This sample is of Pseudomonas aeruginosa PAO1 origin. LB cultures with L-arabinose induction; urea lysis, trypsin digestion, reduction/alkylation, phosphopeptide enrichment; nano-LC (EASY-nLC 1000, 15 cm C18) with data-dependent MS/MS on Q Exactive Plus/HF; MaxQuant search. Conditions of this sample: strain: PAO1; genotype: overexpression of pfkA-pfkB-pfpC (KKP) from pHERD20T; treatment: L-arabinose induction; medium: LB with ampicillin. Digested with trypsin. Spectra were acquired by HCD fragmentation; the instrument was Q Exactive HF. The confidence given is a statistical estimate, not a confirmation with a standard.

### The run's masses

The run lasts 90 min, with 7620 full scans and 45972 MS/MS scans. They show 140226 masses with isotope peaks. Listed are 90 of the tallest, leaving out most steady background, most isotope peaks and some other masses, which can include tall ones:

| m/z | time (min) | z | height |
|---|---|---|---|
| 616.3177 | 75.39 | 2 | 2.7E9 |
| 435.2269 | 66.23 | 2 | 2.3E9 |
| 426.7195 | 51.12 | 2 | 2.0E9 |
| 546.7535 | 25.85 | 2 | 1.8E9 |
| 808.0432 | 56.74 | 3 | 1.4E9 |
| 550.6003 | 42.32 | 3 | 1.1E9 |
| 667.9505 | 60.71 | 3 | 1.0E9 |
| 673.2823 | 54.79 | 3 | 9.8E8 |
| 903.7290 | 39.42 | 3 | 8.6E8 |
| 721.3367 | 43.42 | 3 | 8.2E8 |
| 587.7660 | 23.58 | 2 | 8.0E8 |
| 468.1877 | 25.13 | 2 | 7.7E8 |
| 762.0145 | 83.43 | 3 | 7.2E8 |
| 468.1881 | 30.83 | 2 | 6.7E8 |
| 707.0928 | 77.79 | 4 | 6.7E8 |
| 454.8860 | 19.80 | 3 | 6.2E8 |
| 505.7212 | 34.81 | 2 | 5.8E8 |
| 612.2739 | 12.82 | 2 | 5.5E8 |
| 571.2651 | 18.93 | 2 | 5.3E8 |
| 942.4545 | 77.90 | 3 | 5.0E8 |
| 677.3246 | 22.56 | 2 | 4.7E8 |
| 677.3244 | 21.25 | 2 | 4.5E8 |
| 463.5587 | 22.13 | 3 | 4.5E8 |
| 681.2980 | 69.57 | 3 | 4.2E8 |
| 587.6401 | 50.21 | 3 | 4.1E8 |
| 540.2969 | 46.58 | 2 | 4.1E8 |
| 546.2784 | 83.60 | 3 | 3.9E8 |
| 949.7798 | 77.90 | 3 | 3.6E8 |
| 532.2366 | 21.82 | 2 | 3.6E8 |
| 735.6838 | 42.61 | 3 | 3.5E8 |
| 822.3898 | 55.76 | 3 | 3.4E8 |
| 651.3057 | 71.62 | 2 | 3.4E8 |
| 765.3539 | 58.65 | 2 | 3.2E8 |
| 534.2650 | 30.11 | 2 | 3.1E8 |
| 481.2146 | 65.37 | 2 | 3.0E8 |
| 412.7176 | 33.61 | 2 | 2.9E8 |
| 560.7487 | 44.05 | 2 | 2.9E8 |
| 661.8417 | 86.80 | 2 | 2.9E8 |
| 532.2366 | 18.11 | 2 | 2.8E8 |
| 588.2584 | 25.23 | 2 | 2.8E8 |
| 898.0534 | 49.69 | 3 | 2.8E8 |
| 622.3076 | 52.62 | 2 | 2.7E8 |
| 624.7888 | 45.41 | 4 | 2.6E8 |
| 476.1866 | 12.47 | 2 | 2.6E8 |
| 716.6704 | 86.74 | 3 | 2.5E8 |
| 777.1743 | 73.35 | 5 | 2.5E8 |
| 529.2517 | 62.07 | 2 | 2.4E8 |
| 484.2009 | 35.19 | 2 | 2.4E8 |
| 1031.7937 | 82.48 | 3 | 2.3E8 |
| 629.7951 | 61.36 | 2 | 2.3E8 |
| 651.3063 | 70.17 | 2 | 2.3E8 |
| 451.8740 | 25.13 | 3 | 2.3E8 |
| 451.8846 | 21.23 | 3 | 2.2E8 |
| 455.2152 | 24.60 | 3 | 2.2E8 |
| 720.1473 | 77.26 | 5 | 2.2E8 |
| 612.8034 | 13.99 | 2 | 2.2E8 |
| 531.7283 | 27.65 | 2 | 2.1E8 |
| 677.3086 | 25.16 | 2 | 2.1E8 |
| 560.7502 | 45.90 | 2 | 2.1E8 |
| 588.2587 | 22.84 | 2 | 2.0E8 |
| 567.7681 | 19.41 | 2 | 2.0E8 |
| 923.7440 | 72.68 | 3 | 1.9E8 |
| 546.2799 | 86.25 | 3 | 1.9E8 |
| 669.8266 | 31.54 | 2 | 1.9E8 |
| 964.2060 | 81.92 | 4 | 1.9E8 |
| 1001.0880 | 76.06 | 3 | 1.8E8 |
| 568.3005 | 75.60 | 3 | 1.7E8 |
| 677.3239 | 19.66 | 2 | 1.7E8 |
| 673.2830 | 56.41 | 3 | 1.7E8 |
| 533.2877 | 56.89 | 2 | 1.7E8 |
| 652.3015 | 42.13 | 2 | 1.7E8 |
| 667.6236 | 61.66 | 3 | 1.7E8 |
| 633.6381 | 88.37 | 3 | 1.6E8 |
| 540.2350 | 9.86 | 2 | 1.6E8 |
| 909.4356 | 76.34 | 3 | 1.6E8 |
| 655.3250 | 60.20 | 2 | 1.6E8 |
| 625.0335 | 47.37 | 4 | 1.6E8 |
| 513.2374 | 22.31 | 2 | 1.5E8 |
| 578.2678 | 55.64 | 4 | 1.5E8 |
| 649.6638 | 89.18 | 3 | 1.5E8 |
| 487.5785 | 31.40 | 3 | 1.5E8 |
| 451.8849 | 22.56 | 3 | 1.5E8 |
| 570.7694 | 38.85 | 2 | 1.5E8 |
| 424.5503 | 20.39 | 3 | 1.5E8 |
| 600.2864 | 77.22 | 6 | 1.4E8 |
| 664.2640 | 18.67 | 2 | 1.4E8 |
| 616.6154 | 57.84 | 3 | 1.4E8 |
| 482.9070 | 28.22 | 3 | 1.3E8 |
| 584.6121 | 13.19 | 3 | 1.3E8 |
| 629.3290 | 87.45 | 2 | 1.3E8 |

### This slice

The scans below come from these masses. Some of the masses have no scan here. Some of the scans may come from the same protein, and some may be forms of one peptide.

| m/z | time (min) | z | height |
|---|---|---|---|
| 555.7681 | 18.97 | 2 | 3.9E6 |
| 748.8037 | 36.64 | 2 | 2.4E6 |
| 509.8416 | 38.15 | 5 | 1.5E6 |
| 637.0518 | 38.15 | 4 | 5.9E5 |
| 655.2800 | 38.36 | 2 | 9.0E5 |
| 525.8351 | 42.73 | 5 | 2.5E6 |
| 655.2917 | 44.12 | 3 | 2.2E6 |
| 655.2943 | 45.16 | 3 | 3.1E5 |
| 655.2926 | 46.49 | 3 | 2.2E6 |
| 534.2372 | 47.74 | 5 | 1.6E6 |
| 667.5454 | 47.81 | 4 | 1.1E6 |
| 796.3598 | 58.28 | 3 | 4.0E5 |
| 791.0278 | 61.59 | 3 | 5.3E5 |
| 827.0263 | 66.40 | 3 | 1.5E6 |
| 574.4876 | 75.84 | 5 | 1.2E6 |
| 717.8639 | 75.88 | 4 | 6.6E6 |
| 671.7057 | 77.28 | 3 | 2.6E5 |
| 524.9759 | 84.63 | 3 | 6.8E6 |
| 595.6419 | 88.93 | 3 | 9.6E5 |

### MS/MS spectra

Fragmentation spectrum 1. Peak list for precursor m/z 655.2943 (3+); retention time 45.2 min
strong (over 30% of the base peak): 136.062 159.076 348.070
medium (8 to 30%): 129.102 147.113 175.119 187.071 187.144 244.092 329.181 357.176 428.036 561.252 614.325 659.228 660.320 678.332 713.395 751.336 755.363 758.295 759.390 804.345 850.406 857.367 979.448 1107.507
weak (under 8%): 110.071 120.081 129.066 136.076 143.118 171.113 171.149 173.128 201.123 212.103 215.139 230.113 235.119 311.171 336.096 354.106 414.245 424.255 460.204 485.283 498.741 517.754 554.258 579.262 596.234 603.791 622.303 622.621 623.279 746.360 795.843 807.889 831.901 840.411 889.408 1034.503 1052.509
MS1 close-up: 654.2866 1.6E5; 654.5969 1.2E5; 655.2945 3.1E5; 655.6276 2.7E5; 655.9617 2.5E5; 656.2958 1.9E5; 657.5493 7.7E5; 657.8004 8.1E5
Top candidate: DAGLPHTSAEQVVTDS(ph)EK
How sure: 95%
Competing matches: DAGLPHTSAEQVVT(ph)DSEK, 5%
These differ only in where the modification sits.
Fragment matches for the leading candidate: y1 +K 147.113 | y5 659.228 | y6 +V 758.295 | y7 +V 857.367 | y14++ 804.345 | y16++ +GL 889.408 | b2 +DA 187.071 | b3 +G 244.092 | b4 +L 357.176 | b9 850.406 | b10 +E 979.448 | b11 +Q 1107.507 | b11++ 554.258 | b12++ +V 603.791 | y1-H2O 129.102 | y4-H3PO4 460.204 | y5-H3PO4 561.252 | y6-H3PO4 660.320 | y7-H3PO4 759.390 | y14-H3PO4++ 755.363 | y14-NH3++ 795.843 | y16-H3PO4++ 840.411 | a2 159.076 | a4 329.181 | int(AG) 129.066 | int(GL-CO) 143.118 | int(GL) 171.113 | int(VT-CO) 173.128 | int(VT) 201.123 | int(PH) 235.119 | int(PHTSAE) 623.279 | Imm-H 110.071

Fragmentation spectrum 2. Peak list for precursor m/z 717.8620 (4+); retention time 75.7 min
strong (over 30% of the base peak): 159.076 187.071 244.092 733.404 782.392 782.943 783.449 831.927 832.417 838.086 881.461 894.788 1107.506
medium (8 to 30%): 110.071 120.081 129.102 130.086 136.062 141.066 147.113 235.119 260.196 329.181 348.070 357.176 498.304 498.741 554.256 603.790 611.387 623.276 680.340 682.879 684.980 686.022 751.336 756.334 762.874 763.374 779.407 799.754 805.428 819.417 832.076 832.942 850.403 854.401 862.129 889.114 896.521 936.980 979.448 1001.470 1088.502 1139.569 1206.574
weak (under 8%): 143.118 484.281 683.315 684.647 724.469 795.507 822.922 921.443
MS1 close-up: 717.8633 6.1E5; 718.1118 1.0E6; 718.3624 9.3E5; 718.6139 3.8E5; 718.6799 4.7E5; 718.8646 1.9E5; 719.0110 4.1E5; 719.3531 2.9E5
Compared with scan 1, the neutral mass is about 904.56 Da heavier. Recurring here: scan 1's b3, b4, b9, b10, b11, b11++, b12++ and y1.
Top candidate: DAGLPHTSAEQVVTDS(ph)EKQALLTHLK
How sure: 95%
Competing matches: DAGLPHTSAEQVVT(ph)DSEKQALLTHLK, 5%
These differ only in where the modification sits.
Fragment matches for the leading candidate: y1 +K 147.113 | y2 +L 260.196 | y4 +TH 498.304 | y5 +L 611.387 | y6 +L 724.469 | y7 +A 795.507 | y13++ 782.392 | y14++ +V 831.927 | y15++ +V 881.461 | y20++ 1139.569 | y22+++ +PH 838.086 | y24+++ +GL 894.788 | b2 +DA 187.071 | b3 +G 244.092 | b4 +L 357.176 | b9 850.403 | b10 +E 979.448 | b11 +Q 1107.506 | b11++ 554.256 | b12 +V 1206.574 | b12++ 603.790 | y1-H2O 129.102 | y1-NH3 130.086 | y12-H3PO4++ 682.879 | y13-H3PO4++ 733.404 | y14-H3PO4++ 782.943 | y14-H2O++ 822.922 | y16-NH3++ 936.980 | a2 159.076 | a4 329.181 | int(PH) 235.119 | int(PHTSAE) 623.276 | Imm-H 110.071 | y14-H3PO4++ 13C 783.449

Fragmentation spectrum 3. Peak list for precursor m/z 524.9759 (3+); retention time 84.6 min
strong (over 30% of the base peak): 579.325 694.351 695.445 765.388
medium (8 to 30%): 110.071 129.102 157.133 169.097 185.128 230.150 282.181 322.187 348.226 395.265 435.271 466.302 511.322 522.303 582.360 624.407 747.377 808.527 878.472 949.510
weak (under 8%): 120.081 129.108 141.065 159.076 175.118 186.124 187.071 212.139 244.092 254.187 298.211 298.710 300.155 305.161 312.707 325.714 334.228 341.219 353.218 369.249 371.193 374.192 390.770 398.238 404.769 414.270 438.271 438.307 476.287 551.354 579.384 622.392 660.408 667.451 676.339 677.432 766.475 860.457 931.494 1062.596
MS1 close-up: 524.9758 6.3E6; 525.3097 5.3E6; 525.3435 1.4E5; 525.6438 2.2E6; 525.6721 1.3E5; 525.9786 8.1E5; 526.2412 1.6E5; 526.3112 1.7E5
Top candidate: TKPAILALADGSIFR
How sure: 98%
Fragment matches: y1 +R 175.118 | y2 +F 322.187 | y3 +I 435.271 | y4 +S 522.303 | y5 +G 579.325 | y6 +D 694.351 | y7 +A 765.388 | y8 +L 878.472 | y9 +A 949.510 | y10 +L 1062.596 | b2 +TK 230.150 | b4 +PA 398.238 | b5 +I 511.322 | b6 +L 624.407 | b6++ 312.707 | b7 +A 695.445 | b7++ 348.226 | b8 +L 808.527 | b8++ 404.769 | y2-NH3 305.161 | y6-H2O 676.339 | y7-H2O 747.377 | y7-H2O++ 374.192 | y8-H2O 860.457 | y9-H2O 931.494 | b2-H2O 212.139 | b7-H2O 677.432 | a7 667.451 | int(AI-CO) 157.133 | int(AD-CO) 159.076 | int(PA) 169.097 | int(AI) 185.128 | int(AD) 187.071 | int(ADG) 244.092 | int(PAI) 282.181 | int(AIL) 298.211 | int(LAD) 300.155 | int(AILA) 369.249 | int(ALAD) 371.193 | int(PAIL) 395.265 | int(PAILA) 466.302 | int(PAILAL) 579.384 | Imm-F 120.081

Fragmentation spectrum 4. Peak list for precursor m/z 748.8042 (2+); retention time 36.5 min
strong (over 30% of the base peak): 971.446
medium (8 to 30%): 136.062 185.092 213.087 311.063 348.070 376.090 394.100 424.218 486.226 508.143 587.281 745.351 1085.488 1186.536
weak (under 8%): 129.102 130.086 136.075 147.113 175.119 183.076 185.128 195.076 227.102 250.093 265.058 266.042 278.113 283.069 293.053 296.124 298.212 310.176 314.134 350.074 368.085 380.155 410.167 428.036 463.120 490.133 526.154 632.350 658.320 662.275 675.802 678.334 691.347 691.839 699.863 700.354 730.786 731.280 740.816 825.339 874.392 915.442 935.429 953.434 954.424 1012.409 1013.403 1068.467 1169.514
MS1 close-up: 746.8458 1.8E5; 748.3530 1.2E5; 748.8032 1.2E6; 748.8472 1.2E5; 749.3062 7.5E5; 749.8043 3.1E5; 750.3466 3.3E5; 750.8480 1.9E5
Top candidate: (ac)-S(ph)TTNPESAYNYK
How sure: 75%
Competing matches: (ac)-ST(ph)TNPESAYNYK, 20%
These differ only in where the modification sits.
Fragment matches for the leading candidate: y1 +K 147.113 | y2 +Y 310.176 | y3 +N 424.218 | y4 +Y 587.281 | y5 +A 658.320 | y6 +S 745.351 | y7 +E 874.392 | y8 +P 971.446 | y8++ 486.226 | y9 +N 1085.488 | y10 +T 1186.536 | b2 +(ac)-S(ph)T 311.063 | b4 +TN 526.154 | y1-H2O 129.102 | y1-NH3 130.086 | y8-H2O 953.434 | y8-NH3 954.424 | y9-NH3 1068.467 | y10-NH3 1169.514 | b2-H3PO4 213.087 | b2-H2O 293.053 | b3-H3PO4 314.134 | b3-H2O 394.100 | b4-H2O 508.143 | a2 283.069 | int(PE) 227.102 | int(YN) 278.113 | int(PESAYN) 662.275 | Imm-Y 136.075

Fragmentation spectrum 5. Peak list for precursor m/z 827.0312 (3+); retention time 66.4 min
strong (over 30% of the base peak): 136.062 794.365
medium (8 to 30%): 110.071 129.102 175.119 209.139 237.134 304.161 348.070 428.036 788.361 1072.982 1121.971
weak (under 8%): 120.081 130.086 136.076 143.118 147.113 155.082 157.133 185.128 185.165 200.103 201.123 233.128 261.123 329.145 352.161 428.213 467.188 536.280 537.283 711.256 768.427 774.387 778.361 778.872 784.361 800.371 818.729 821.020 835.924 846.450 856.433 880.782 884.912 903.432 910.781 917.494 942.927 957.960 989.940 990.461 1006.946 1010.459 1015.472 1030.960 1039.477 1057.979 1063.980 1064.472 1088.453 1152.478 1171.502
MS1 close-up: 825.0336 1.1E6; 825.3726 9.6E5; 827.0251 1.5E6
Top candidate: HVDDEDEQLASS(ph)LREELEER
How sure: 55%
Competing matches: HVDDEDEQLAS(ph)SLREELEER, 35%
These differ only in where the modification sits.
Fragment matches for the leading candidate: y1 +R 175.119 | y2 +E 304.161 | y8++ 537.283 | y14++ 884.912 | y16++ +ED 1006.946 | y18++ +DD 1121.971 | y19++ +V 1171.502 | b2 +HV 237.134 | b3 +D 352.161 | b4 +D 467.188 | b6 +ED 711.256 | b10 1152.478 | b18++ 1088.453 | y14-H3PO4++ 835.924 | y16-H3PO4++ 957.960 | y17-H3PO4++ 1015.472 | y18-H3PO4++ 1072.982 | b18-H3PO4++ 1039.477 | a2 209.139 | precursor-H3PO4+++ 794.365 | precursor-H2O+++ 821.020 | int(LA-CO) 157.133 | int(LA) 185.128 | Imm-H 110.071

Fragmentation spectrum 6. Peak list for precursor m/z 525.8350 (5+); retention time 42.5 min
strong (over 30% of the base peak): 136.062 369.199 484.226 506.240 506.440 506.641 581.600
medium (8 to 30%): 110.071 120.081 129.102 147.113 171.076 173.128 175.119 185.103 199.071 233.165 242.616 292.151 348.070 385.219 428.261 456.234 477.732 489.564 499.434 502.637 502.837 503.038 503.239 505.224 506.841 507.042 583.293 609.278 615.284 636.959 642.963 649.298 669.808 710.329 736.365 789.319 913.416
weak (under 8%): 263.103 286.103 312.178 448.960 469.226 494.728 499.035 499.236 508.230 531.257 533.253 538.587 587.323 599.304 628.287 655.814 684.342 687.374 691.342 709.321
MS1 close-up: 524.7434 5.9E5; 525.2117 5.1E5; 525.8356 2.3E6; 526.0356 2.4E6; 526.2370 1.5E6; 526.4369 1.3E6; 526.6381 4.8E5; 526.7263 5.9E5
Top candidate: S(ph)ESLSIHHDVGGHQFETTVDGHR
How sure: 90%
Competing matches: SES(ph)LSIHHDVGGHQFETTVDGHR, 5%
These differ only in where the modification sits.
Fragment matches for the leading candidate: y1 +R 175.119 | y2 +H 312.178 | y3 +G 369.199 | y3++ 185.103 | y4 +D 484.226 | y4++ 242.616 | y5 +V 583.293 | y5++ 292.151 | y6 +T 684.342 | y9++ +FET 531.257 | y19+++ 710.329 | b2-H3PO4 199.071 | b3-H3PO4 286.103 | b6-H3PO4 599.304 | b7-H3PO4 736.365 | b9-H3PO4++ 494.728 | b13-H3PO4++ 669.808 | precursor-H3PO4^5 506.240 | int(IHHD) 503.239 | Imm-H 110.071 | Imm-F 120.081 | precursor-H3PO4^5 13C 506.440 | precursor-H3PO4^5 13C2 506.641 | precursor-H3PO4^5 13C3 506.841

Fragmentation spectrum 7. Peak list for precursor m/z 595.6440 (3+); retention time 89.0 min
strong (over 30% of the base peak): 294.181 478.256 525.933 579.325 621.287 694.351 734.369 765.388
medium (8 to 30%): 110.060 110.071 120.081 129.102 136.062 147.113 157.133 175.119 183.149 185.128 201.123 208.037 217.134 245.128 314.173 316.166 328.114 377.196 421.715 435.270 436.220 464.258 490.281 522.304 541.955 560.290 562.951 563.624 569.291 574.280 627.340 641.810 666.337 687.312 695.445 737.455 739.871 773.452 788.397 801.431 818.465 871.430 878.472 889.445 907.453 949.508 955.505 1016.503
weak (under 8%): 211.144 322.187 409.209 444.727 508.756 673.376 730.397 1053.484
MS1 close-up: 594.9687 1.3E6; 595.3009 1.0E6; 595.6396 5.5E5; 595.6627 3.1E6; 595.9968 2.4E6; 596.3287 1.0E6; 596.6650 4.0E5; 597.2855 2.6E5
Top candidate: MT(ph)KPAILALADGSIFR picked at isotope +1
How sure: 99%
Fragment matches: y1 +R 175.119 | y2 +F 322.187 | y3 +I 435.270 | y4 +S 522.304 | y5 +G 579.325 | y6 +D 694.351 | y7 +A 765.388 | y8 +L 878.472 | y9 +A 949.508 | b7-H2O++ 409.209 | b8-H2O++ 444.727 | Imm-F 120.081

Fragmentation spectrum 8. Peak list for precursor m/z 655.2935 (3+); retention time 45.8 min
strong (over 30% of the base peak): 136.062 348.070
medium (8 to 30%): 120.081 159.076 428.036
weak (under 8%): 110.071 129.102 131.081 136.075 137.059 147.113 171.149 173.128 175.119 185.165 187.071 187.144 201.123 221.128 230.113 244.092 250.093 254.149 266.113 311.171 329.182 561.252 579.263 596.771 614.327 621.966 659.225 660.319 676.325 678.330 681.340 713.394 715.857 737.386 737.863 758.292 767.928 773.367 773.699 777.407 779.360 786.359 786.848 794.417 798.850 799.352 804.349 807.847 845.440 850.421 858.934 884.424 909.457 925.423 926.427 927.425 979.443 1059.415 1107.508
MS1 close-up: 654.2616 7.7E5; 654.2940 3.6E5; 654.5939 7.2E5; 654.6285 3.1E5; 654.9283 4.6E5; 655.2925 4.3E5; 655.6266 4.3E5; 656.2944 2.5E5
The same precursor as scan 1. The peaks in common include that scan's b2, b3, b10, b11, y1, y5, y6 and y14++.
Top candidate: DAGLPHTSAEQVVTDS(ph)EK
How sure: 55%
Competing matches: DAGLPHTSAEQVVT(ph)DSEK, 40%
These differ only in where the modification sits.
Fragment matches for the leading candidate: y1 +K 147.113 | y5 659.225 | y6 +V 758.292 | y14++ 804.349 | b2 +DA 187.071 | b3 +G 244.092 | b8 779.360 | b10 +AE 979.443 | b11 +Q 1107.508 | y1-H2O 129.102 | y5-H3PO4 561.252 | y6-H3PO4 660.319 | a2 159.076 | Imm-H 110.071

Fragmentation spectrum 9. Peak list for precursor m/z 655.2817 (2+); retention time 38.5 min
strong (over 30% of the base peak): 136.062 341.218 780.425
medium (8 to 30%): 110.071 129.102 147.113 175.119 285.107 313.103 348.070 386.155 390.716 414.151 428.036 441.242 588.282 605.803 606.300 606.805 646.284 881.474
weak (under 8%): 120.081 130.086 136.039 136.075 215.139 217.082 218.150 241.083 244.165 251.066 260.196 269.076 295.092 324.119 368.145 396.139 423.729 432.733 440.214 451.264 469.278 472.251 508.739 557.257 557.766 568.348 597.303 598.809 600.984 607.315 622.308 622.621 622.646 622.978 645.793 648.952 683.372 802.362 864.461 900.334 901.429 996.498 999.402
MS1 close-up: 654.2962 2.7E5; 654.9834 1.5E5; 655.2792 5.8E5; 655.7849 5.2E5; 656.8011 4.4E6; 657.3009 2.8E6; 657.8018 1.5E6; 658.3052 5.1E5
Top candidate: MT(ph)DTPDVQPPK picked at isotope +1
How sure: 99%
Fragment matches: y1 +K 147.113 | y2 +P 244.165 | y3 +P 341.218 | y4 +Q 469.278 | y5 +V 568.348 | y6 +D 683.372 | y7 +P 780.425 | y7++ 390.716 | y8 +T 881.474 | y8++ 441.242 | y9 +D 996.498 | y1-H2O 129.102 | y1-NH3 130.086 | y4-H2O 451.264 | int(PDVQ) 440.214

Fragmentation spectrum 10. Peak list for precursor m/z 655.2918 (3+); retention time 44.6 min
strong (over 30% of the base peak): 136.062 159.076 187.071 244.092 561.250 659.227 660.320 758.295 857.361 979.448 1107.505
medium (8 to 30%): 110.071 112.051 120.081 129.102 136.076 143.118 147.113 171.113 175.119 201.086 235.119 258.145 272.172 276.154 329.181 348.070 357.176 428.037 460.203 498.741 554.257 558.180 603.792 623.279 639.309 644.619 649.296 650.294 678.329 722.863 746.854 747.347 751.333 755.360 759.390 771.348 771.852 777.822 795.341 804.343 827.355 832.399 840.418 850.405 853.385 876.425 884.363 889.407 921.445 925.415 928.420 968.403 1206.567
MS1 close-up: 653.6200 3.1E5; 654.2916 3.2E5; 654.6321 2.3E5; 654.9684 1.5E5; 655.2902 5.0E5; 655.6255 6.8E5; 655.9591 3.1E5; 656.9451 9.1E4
Same precursor as scan 1. The peaks in common include that scan's b11++, b12++, y1, y5, y6, y7, y14++ and y16++.
Top candidate: DAGLPHTSAEQVVTDS(ph)EK
How sure: 98%
Fragment matches: y1 +K 147.113 | y2 +E 276.154 | y4 +DS(ph) 558.180 | y5 +T 659.227 | y6 +V 758.295 | y7 +V 857.361 | y14++ 804.343 | y16++ +GL 889.407 | b2 +DA 187.071 | b3 +G 244.092 | b4 +L 357.176 | b9 850.405 | b10 +E 979.448 | b11 +Q 1107.505 | b11++ 554.257 | b12 +V 1206.567 | b12++ 603.792 | y1-H2O 129.102 | y2-H2O 258.145 | y4-H3PO4 460.203 | y5-H3PO4 561.250 | y6-H3PO4 660.320 | y7-H3PO4 759.390 | y8-NH3 968.403 | y14-H3PO4++ 755.360 | y14-H2O++ 795.341 | y16-H3PO4++ 840.418 | b9-H2O 832.399 | a2 159.076 | a4 329.181 | int(GL-CO) 143.118 | int(GL) 171.113 | int(AE) 201.086 | int(PH) 235.119 | int(PHTSAE) 623.279 | Imm-H 110.071

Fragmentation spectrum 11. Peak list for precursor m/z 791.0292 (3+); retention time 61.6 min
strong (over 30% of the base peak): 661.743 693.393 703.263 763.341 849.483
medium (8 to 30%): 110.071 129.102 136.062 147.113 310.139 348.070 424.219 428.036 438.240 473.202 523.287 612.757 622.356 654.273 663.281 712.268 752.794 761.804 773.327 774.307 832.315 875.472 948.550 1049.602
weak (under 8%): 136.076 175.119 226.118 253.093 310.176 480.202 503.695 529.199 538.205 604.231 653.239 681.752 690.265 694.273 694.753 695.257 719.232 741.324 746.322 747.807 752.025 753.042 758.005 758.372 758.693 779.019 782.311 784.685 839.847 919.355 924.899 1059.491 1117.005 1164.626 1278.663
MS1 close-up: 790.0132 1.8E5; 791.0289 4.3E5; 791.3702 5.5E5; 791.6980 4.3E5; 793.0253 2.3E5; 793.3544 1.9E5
Top candidate: (ac)-MRHGDIS(ph)SSNDTVGVAVVNYK
How sure: 75%
Competing matches: (ac)-MRHGDISS(ph)SNDTVGVAVVNYK, 20%
These differ only in where the modification sits.
Fragment matches for the leading candidate: y1 +K 147.113 | y2 +Y 310.176 | y3 +N 424.219 | y4 +V 523.287 | y5 +V 622.356 | y6 +A 693.393 | y8 +GV 849.483 | y9 +V 948.550 | y10 +T 1049.602 | y11 +D 1164.626 | y12 +N 1278.663 | b7 919.355 | b8++ +S 503.695 | b10++ +SN 604.231 | b11++ +D 661.743 | b12++ +T 712.268 | b13++ +V 761.804 | b15++ +GV 839.847 | b17++ +AV 924.899 | y1-H2O 129.102 | b9-H2O++ 538.205 | b11-H3PO4++ 612.757 | b12-H3PO4++ 663.281 | b12-H2O++ 703.263 | b13-H2O++ 752.794 | b14-H3PO4++ 741.324 | precursor-H3PO4+++ 758.372 | Imm-H 110.071 | Imm-Y 136.076

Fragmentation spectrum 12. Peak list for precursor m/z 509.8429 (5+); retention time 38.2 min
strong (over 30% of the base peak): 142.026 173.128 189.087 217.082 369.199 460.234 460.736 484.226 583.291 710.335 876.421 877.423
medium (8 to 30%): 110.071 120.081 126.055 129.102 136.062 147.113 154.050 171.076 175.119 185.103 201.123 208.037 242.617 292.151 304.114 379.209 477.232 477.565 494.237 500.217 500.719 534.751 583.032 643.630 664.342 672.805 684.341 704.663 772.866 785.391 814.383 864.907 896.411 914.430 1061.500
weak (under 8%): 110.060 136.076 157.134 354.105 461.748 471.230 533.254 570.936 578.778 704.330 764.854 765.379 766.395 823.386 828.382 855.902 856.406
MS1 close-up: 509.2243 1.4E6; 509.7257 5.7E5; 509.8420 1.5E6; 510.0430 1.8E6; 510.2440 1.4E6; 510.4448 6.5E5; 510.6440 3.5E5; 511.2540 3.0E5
Against scan 6, this peptide measures about 79.96 Da lighter. The peaks in common include scan 6's y3, y3++, y4, y4++, y5, y5++, y6 and y19+++.
Top candidate: SESLSIHHDVGGHQFETTVDGHR
How sure: 99%
Fragment matches: y1 +R 175.119 | y3 +GH 369.199 | y3++ 185.103 | y4 +D 484.226 | y4++ 242.617 | y5 +V 583.291 | y5++ 292.151 | y6 +T 684.341 | y7 +T 785.391 | y8 +E 914.430 | y9 +F 1061.500 | y16++ 896.411 | y17+++ +H 643.630 | y19+++ +SI 710.335 | b2 +SE 217.082 | b3 +S 304.114 | a2 189.087 | int(SL-CO) 173.128 | int(SL) 201.123 | Imm-H 110.071 | Imm-F 120.081

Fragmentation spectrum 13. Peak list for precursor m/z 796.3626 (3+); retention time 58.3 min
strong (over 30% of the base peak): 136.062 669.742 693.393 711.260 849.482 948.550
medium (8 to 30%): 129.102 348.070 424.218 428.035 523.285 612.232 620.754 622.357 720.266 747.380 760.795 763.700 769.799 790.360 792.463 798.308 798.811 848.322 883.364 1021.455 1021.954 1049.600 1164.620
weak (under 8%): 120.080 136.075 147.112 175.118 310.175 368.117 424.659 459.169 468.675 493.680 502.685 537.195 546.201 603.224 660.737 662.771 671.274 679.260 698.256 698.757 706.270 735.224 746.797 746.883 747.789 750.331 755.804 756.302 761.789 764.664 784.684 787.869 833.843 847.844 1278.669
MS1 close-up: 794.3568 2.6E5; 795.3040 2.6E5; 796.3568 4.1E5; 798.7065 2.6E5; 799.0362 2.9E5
Top candidate: (ac)-M(ox)RHGDIS(ph)SSNDTVGVAVVNYK
How sure: 65%
Competing matches: (ac)-M(ox)RHGDISS(ph)SNDTVGVAVVNYK, 15%; (ac)-M(ox)RHGDISSS(ph)NDTVGVAVVNYK, 15%
These differ only in where the modification sits.
Fragment matches for the leading candidate: y1 +K 147.112 | y2 +Y 310.175 | y3 +N 424.218 | y4 +V 523.285 | y5 +V 622.357 | y6 +A 693.393 | y7 +V 792.463 | y8 +G 849.482 | y9 +V 948.550 | y10 +T 1049.600 | y11 +D 1164.620 | y12 +N 1278.669 | y19++ 1021.455 | b10++ 612.232 | b11++ +D 669.742 | b12++ +T 720.266 | b13++ +V 769.799 | b14++ +G 798.308 | b15++ +V 847.844 | b16++ +A 883.364 | y1-H2O 129.102 | b6-H2O 750.331 | b7-H2O++ 459.169 | b8-H2O++ 502.685 | b9-H2O++ 546.201 | b10-H2O++ 603.224 | b11-H3PO4++ 620.754 | b11-H2O++ 660.737 | b12-H3PO4++ 671.274 | b12-H2O++ 711.260 | b13-H2O++ 760.795 | precursor-H3PO4+++ 763.700 | precursor-H2O+++ 790.360 | Imm-Y 136.075 | b14++ 13C 798.811 | y19++ 13C 1021.954

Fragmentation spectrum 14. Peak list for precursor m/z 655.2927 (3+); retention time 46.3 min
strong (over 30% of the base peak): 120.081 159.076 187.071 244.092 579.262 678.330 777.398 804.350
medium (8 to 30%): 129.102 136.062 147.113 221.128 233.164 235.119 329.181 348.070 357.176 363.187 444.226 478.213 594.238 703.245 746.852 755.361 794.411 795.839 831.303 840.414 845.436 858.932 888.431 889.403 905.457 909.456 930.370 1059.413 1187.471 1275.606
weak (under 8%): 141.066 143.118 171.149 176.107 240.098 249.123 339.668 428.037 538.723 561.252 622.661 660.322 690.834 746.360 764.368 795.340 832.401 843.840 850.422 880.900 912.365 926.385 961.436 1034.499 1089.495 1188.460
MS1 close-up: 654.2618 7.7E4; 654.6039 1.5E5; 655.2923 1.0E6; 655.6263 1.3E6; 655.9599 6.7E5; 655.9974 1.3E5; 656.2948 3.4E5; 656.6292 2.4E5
The same precursor as scan 10, but 2 min later. A modification may sit on another residue here, which would move the fragments between the two sites. Shared peaks include scan 10's b2, b3, b4, y1, y14++ and y16++.
Top candidate: DAGLPHT(ph)SAEQVVTDSEK
How sure: 80%
Competing matches: DAGLPHTS(ph)AEQVVTDSEK, 15%
These differ only in where the modification sits.
Fragment matches for the leading candidate: y1 +K 147.113 | y3 +SE 363.187 | y4 +D 478.213 | y5 +T 579.262 | y6 +V 678.330 | y6++ 339.668 | y7 +V 777.398 | y8 +Q 905.457 | y9 +E 1034.499 | y14++ 804.350 | y16++ +GL 889.403 | b2 +DA 187.071 | b3 +G 244.092 | b4 +L 357.176 | b9 930.370 | b10 +E 1059.413 | b11 +Q 1187.471 | b11++ 594.238 | y1-H2O 129.102 | y5-H2O 561.252 | y6-H2O 660.322 | y8-NH3 888.431 | y8-H2O++ 444.226 | y12-H3PO4 1275.606 | y14-H3PO4++ 755.361 | y14-H2O++ 795.340 | y14-NH3++ 795.839 | y16-H3PO4++ 840.414 | b9-H3PO4 832.401 | b9-H2O 912.365 | b10-H3PO4 961.436 | b11-H3PO4 1089.495 | a2 159.076 | a4 329.181 | int(PH) 235.119 | int(PHT(ph)SAE) 703.245

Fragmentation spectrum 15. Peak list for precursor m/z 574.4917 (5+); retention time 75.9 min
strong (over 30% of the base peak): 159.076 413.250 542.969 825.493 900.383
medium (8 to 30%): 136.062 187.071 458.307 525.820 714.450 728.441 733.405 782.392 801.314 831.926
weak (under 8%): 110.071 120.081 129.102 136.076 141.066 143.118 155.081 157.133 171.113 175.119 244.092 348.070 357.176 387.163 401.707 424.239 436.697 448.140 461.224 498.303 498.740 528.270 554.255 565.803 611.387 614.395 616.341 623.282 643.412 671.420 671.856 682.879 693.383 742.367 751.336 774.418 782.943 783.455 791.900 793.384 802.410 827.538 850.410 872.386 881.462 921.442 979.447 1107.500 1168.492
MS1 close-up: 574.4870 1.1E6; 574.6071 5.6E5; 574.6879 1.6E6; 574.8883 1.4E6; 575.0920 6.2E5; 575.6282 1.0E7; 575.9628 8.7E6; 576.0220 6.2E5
Same neutral mass as scan 2, at another charge and at about the same time. Shared peaks include that scan's b10, b11, b11++, y4, y5, y13++, y14++ and y15++.
Top candidate: DAGLPHTSAEQVVTDS(ph)EKQALLTHLK
How sure: 80%
Competing matches: DAGLPHTSAEQVVT(ph)DSEKQALLTHLK, 10%
These differ only in where the modification sits.
Fragment matches for the leading candidate: y4 498.303 | y5 +L 611.387 | y13++ 782.392 | y14++ +V 831.926 | y15++ +V 881.462 | b2 +DA 187.071 | b3 +G 244.092 | b4 +L 357.176 | b9 850.410 | b10 +E 979.447 | b11 +Q 1107.500 | b11++ 554.255 | y1-H2O 129.102 | y12-H3PO4++ 682.879 | y13-H3PO4++ 733.405 | y14-H3PO4++ 782.943 | b17-H2O++ 900.383 | a2 159.076 | int(PHTSAE) 623.282 | Imm-H 110.071

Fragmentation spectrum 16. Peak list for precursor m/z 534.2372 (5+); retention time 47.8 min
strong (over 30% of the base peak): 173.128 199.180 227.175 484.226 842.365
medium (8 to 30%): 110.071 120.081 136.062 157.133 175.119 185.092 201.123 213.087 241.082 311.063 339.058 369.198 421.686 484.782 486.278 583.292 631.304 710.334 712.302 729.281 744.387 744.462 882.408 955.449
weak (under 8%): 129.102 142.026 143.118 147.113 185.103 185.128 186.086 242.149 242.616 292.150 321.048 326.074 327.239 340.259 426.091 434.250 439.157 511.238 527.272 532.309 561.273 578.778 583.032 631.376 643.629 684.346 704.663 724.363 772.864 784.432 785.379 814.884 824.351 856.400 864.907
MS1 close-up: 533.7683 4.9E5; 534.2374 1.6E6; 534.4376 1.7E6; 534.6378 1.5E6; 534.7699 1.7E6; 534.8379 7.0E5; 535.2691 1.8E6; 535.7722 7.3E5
Compared with scan 6, the neutral mass is about 42.01 Da heavier. Shared peaks include scan 6's y3, y3++, y4, y4++, y5, y5++, y6 and y19+++.
Top candidate: (ac)-S(ph)ESLSIHHDVGGHQFETTVDGHR
How sure: 85%
Competing matches: other, 15%
Fragment matches: y1 +R 175.119 | y3 +GH 369.198 | y3++ 185.103 | y4 +D 484.226 | y4++ 242.616 | y5 +V 583.292 | y5++ 292.150 | y6 +T 684.346 | y17+++ 643.629 | y19+++ +SI 710.334 | b2 +(ac)-S(ph)E 339.058 | b3 +S 426.091 | b2-H3PO4 241.082 | b2-H2O 321.048 | a2 311.063 | Imm-H 110.071 | Imm-F 120.081

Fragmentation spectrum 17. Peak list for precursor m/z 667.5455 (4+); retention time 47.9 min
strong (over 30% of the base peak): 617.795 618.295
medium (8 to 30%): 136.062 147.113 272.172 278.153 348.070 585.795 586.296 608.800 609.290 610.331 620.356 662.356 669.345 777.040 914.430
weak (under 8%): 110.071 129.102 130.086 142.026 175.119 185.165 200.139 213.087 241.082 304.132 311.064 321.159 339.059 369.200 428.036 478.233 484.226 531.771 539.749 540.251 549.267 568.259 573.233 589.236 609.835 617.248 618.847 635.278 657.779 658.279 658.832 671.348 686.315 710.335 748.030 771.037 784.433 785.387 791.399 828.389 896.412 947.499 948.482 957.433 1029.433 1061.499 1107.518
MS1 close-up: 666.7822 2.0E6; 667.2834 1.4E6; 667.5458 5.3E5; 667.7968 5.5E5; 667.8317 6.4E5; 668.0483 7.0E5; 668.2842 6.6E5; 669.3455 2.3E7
The same neutral mass as scan 16, in a different charge state and at about the same time. Recurring here: scan 16's b2, y1, y3, y4 and y19+++.
Top candidate: (ac)-S(ph)ESLSIHHDVGGHQFETTVDGHR
How sure: 70%
Competing matches: (ac)-SESLS(ph)IHHDVGGHQFETTVDGHR, 15%; (ac)-SES(ph)LSIHHDVGGHQFETTVDGHR, 5%
These differ only in where the modification sits.
Fragment matches for the leading candidate: y1 +R 175.119 | y3 +GH 369.200 | y4 +D 484.226 | y7 +TTV 785.387 | y8 +E 914.430 | y9 +F 1061.499 | y16++ 896.412 | y19+++ +SIH 710.335 | y20+++ +L 748.030 | y21+++ +S 777.040 | b2 +(ac)-S(ph)E 339.059 | b2-H3PO4 241.082 | b15-H3PO4++ 828.389 | a2 311.064 | Imm-H 110.071

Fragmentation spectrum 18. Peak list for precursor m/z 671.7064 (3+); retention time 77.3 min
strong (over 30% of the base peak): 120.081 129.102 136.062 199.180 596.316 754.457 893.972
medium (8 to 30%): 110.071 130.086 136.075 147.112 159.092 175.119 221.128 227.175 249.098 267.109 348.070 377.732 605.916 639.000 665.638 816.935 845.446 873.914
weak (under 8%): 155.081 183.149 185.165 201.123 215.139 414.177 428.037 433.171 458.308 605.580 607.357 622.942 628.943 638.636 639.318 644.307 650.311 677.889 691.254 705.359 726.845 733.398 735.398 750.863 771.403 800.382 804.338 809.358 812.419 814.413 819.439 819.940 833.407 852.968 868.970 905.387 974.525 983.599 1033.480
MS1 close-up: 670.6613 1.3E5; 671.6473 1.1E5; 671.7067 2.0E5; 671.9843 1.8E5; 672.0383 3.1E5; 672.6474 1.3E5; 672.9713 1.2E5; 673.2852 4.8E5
Top candidate: ILPGYDEELTKPVAQALR
How sure: 90%
Fragment matches: y1 +R 175.119 | y7 754.457 | y7++ 377.732 | y9 +TK 983.599 | y12++ +EEL 677.889 | y13++ +D 735.398 | y14++ +Y 816.935 | y15++ +G 845.446 | y16++ +P 893.972 | y16+++ 596.316 | b2 +IL 227.175 | a2 199.180 | int(PGYD) 433.171 | int(PGYDEE) 691.254 | Imm-Y 136.075

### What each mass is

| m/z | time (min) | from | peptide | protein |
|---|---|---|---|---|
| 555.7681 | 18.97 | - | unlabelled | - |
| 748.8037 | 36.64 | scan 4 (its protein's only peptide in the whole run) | (ac)-S(ph)TTNPESAYNYK (site uncertain) | ccoN2 (rests on one peptide) |
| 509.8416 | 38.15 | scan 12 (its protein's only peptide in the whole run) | SESLSIHHDVGGHQFETTVDGHR | N-acetyltransferase domain-containing protein (Q9I2Y8) (rests on one peptide) |
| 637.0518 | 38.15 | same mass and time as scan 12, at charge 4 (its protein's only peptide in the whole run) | SESLSIHHDVGGHQFETTVDGHR | N-acetyltransferase domain-containing protein (Q9I2Y8) (rests on one peptide) |
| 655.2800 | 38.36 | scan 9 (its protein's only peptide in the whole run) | MT(ph)DTPDVQPPK picked at isotope +1 | PA3998 (rests on one peptide) |
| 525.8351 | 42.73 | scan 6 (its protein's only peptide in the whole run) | S(ph)ESLSIHHDVGGHQFETTVDGHR (site uncertain) | N-acetyltransferase domain-containing protein (Q9I2Y8) (rests on one peptide) |
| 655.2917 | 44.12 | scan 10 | DAGLPHTSAEQVVTDS(ph)EK | infB |
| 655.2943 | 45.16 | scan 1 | DAGLPHTSAEQVVTDS(ph)EK (site uncertain) | infB |
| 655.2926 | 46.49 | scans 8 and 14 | DAGLPHT(ph)SAEQVVTDSEK (site uncertain) | infB |
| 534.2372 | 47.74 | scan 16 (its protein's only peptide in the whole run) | (ac)-S(ph)ESLSIHHDVGGHQFETTVDGHR | N-acetyltransferase domain-containing protein (Q9I2Y8) (rests on one peptide) |
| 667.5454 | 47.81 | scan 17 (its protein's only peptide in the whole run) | (ac)-S(ph)ESLSIHHDVGGHQFETTVDGHR (site uncertain) | N-acetyltransferase domain-containing protein (Q9I2Y8) (rests on one peptide) |
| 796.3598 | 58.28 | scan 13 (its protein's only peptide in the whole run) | (ac)-M(ox)RHGDIS(ph)SSNDTVGVAVVNYK (site uncertain) | amiE (rests on one peptide) |
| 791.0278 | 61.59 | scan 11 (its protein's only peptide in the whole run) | (ac)-MRHGDIS(ph)SSNDTVGVAVVNYK (site uncertain) | amiE (rests on one peptide) |
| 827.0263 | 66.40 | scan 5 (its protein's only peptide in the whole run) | HVDDEDEQLASS(ph)LREELEER (site uncertain) | fleQ (rests on one peptide) |
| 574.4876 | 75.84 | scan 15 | DAGLPHTSAEQVVTDS(ph)EKQALLTHLK (site uncertain) | infB |
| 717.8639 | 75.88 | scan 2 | DAGLPHTSAEQVVTDS(ph)EKQALLTHLK (site uncertain) | infB |
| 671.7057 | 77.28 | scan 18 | ILPGYDEELTKPVAQALR | lpdV |
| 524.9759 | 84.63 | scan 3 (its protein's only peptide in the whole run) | TKPAILALADGSIFR | carA (rests on one peptide) |
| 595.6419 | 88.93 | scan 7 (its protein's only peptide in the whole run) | MT(ph)KPAILALADGSIFR picked at isotope +1 | carA (rests on one peptide) |

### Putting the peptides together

- Scans 1, 2, 8, 10, 14 and 15: 2 peptides of Translation initiation factor IF-2 (infB, Q9HV55). These scans cover residues 26-51 of its 840 residues.
- Scans 3 and 7: 2 peptides of Carbamoyl phosphate synthase small chain (carA, P38098). These scans cover residues 1-16 of its 378 residues.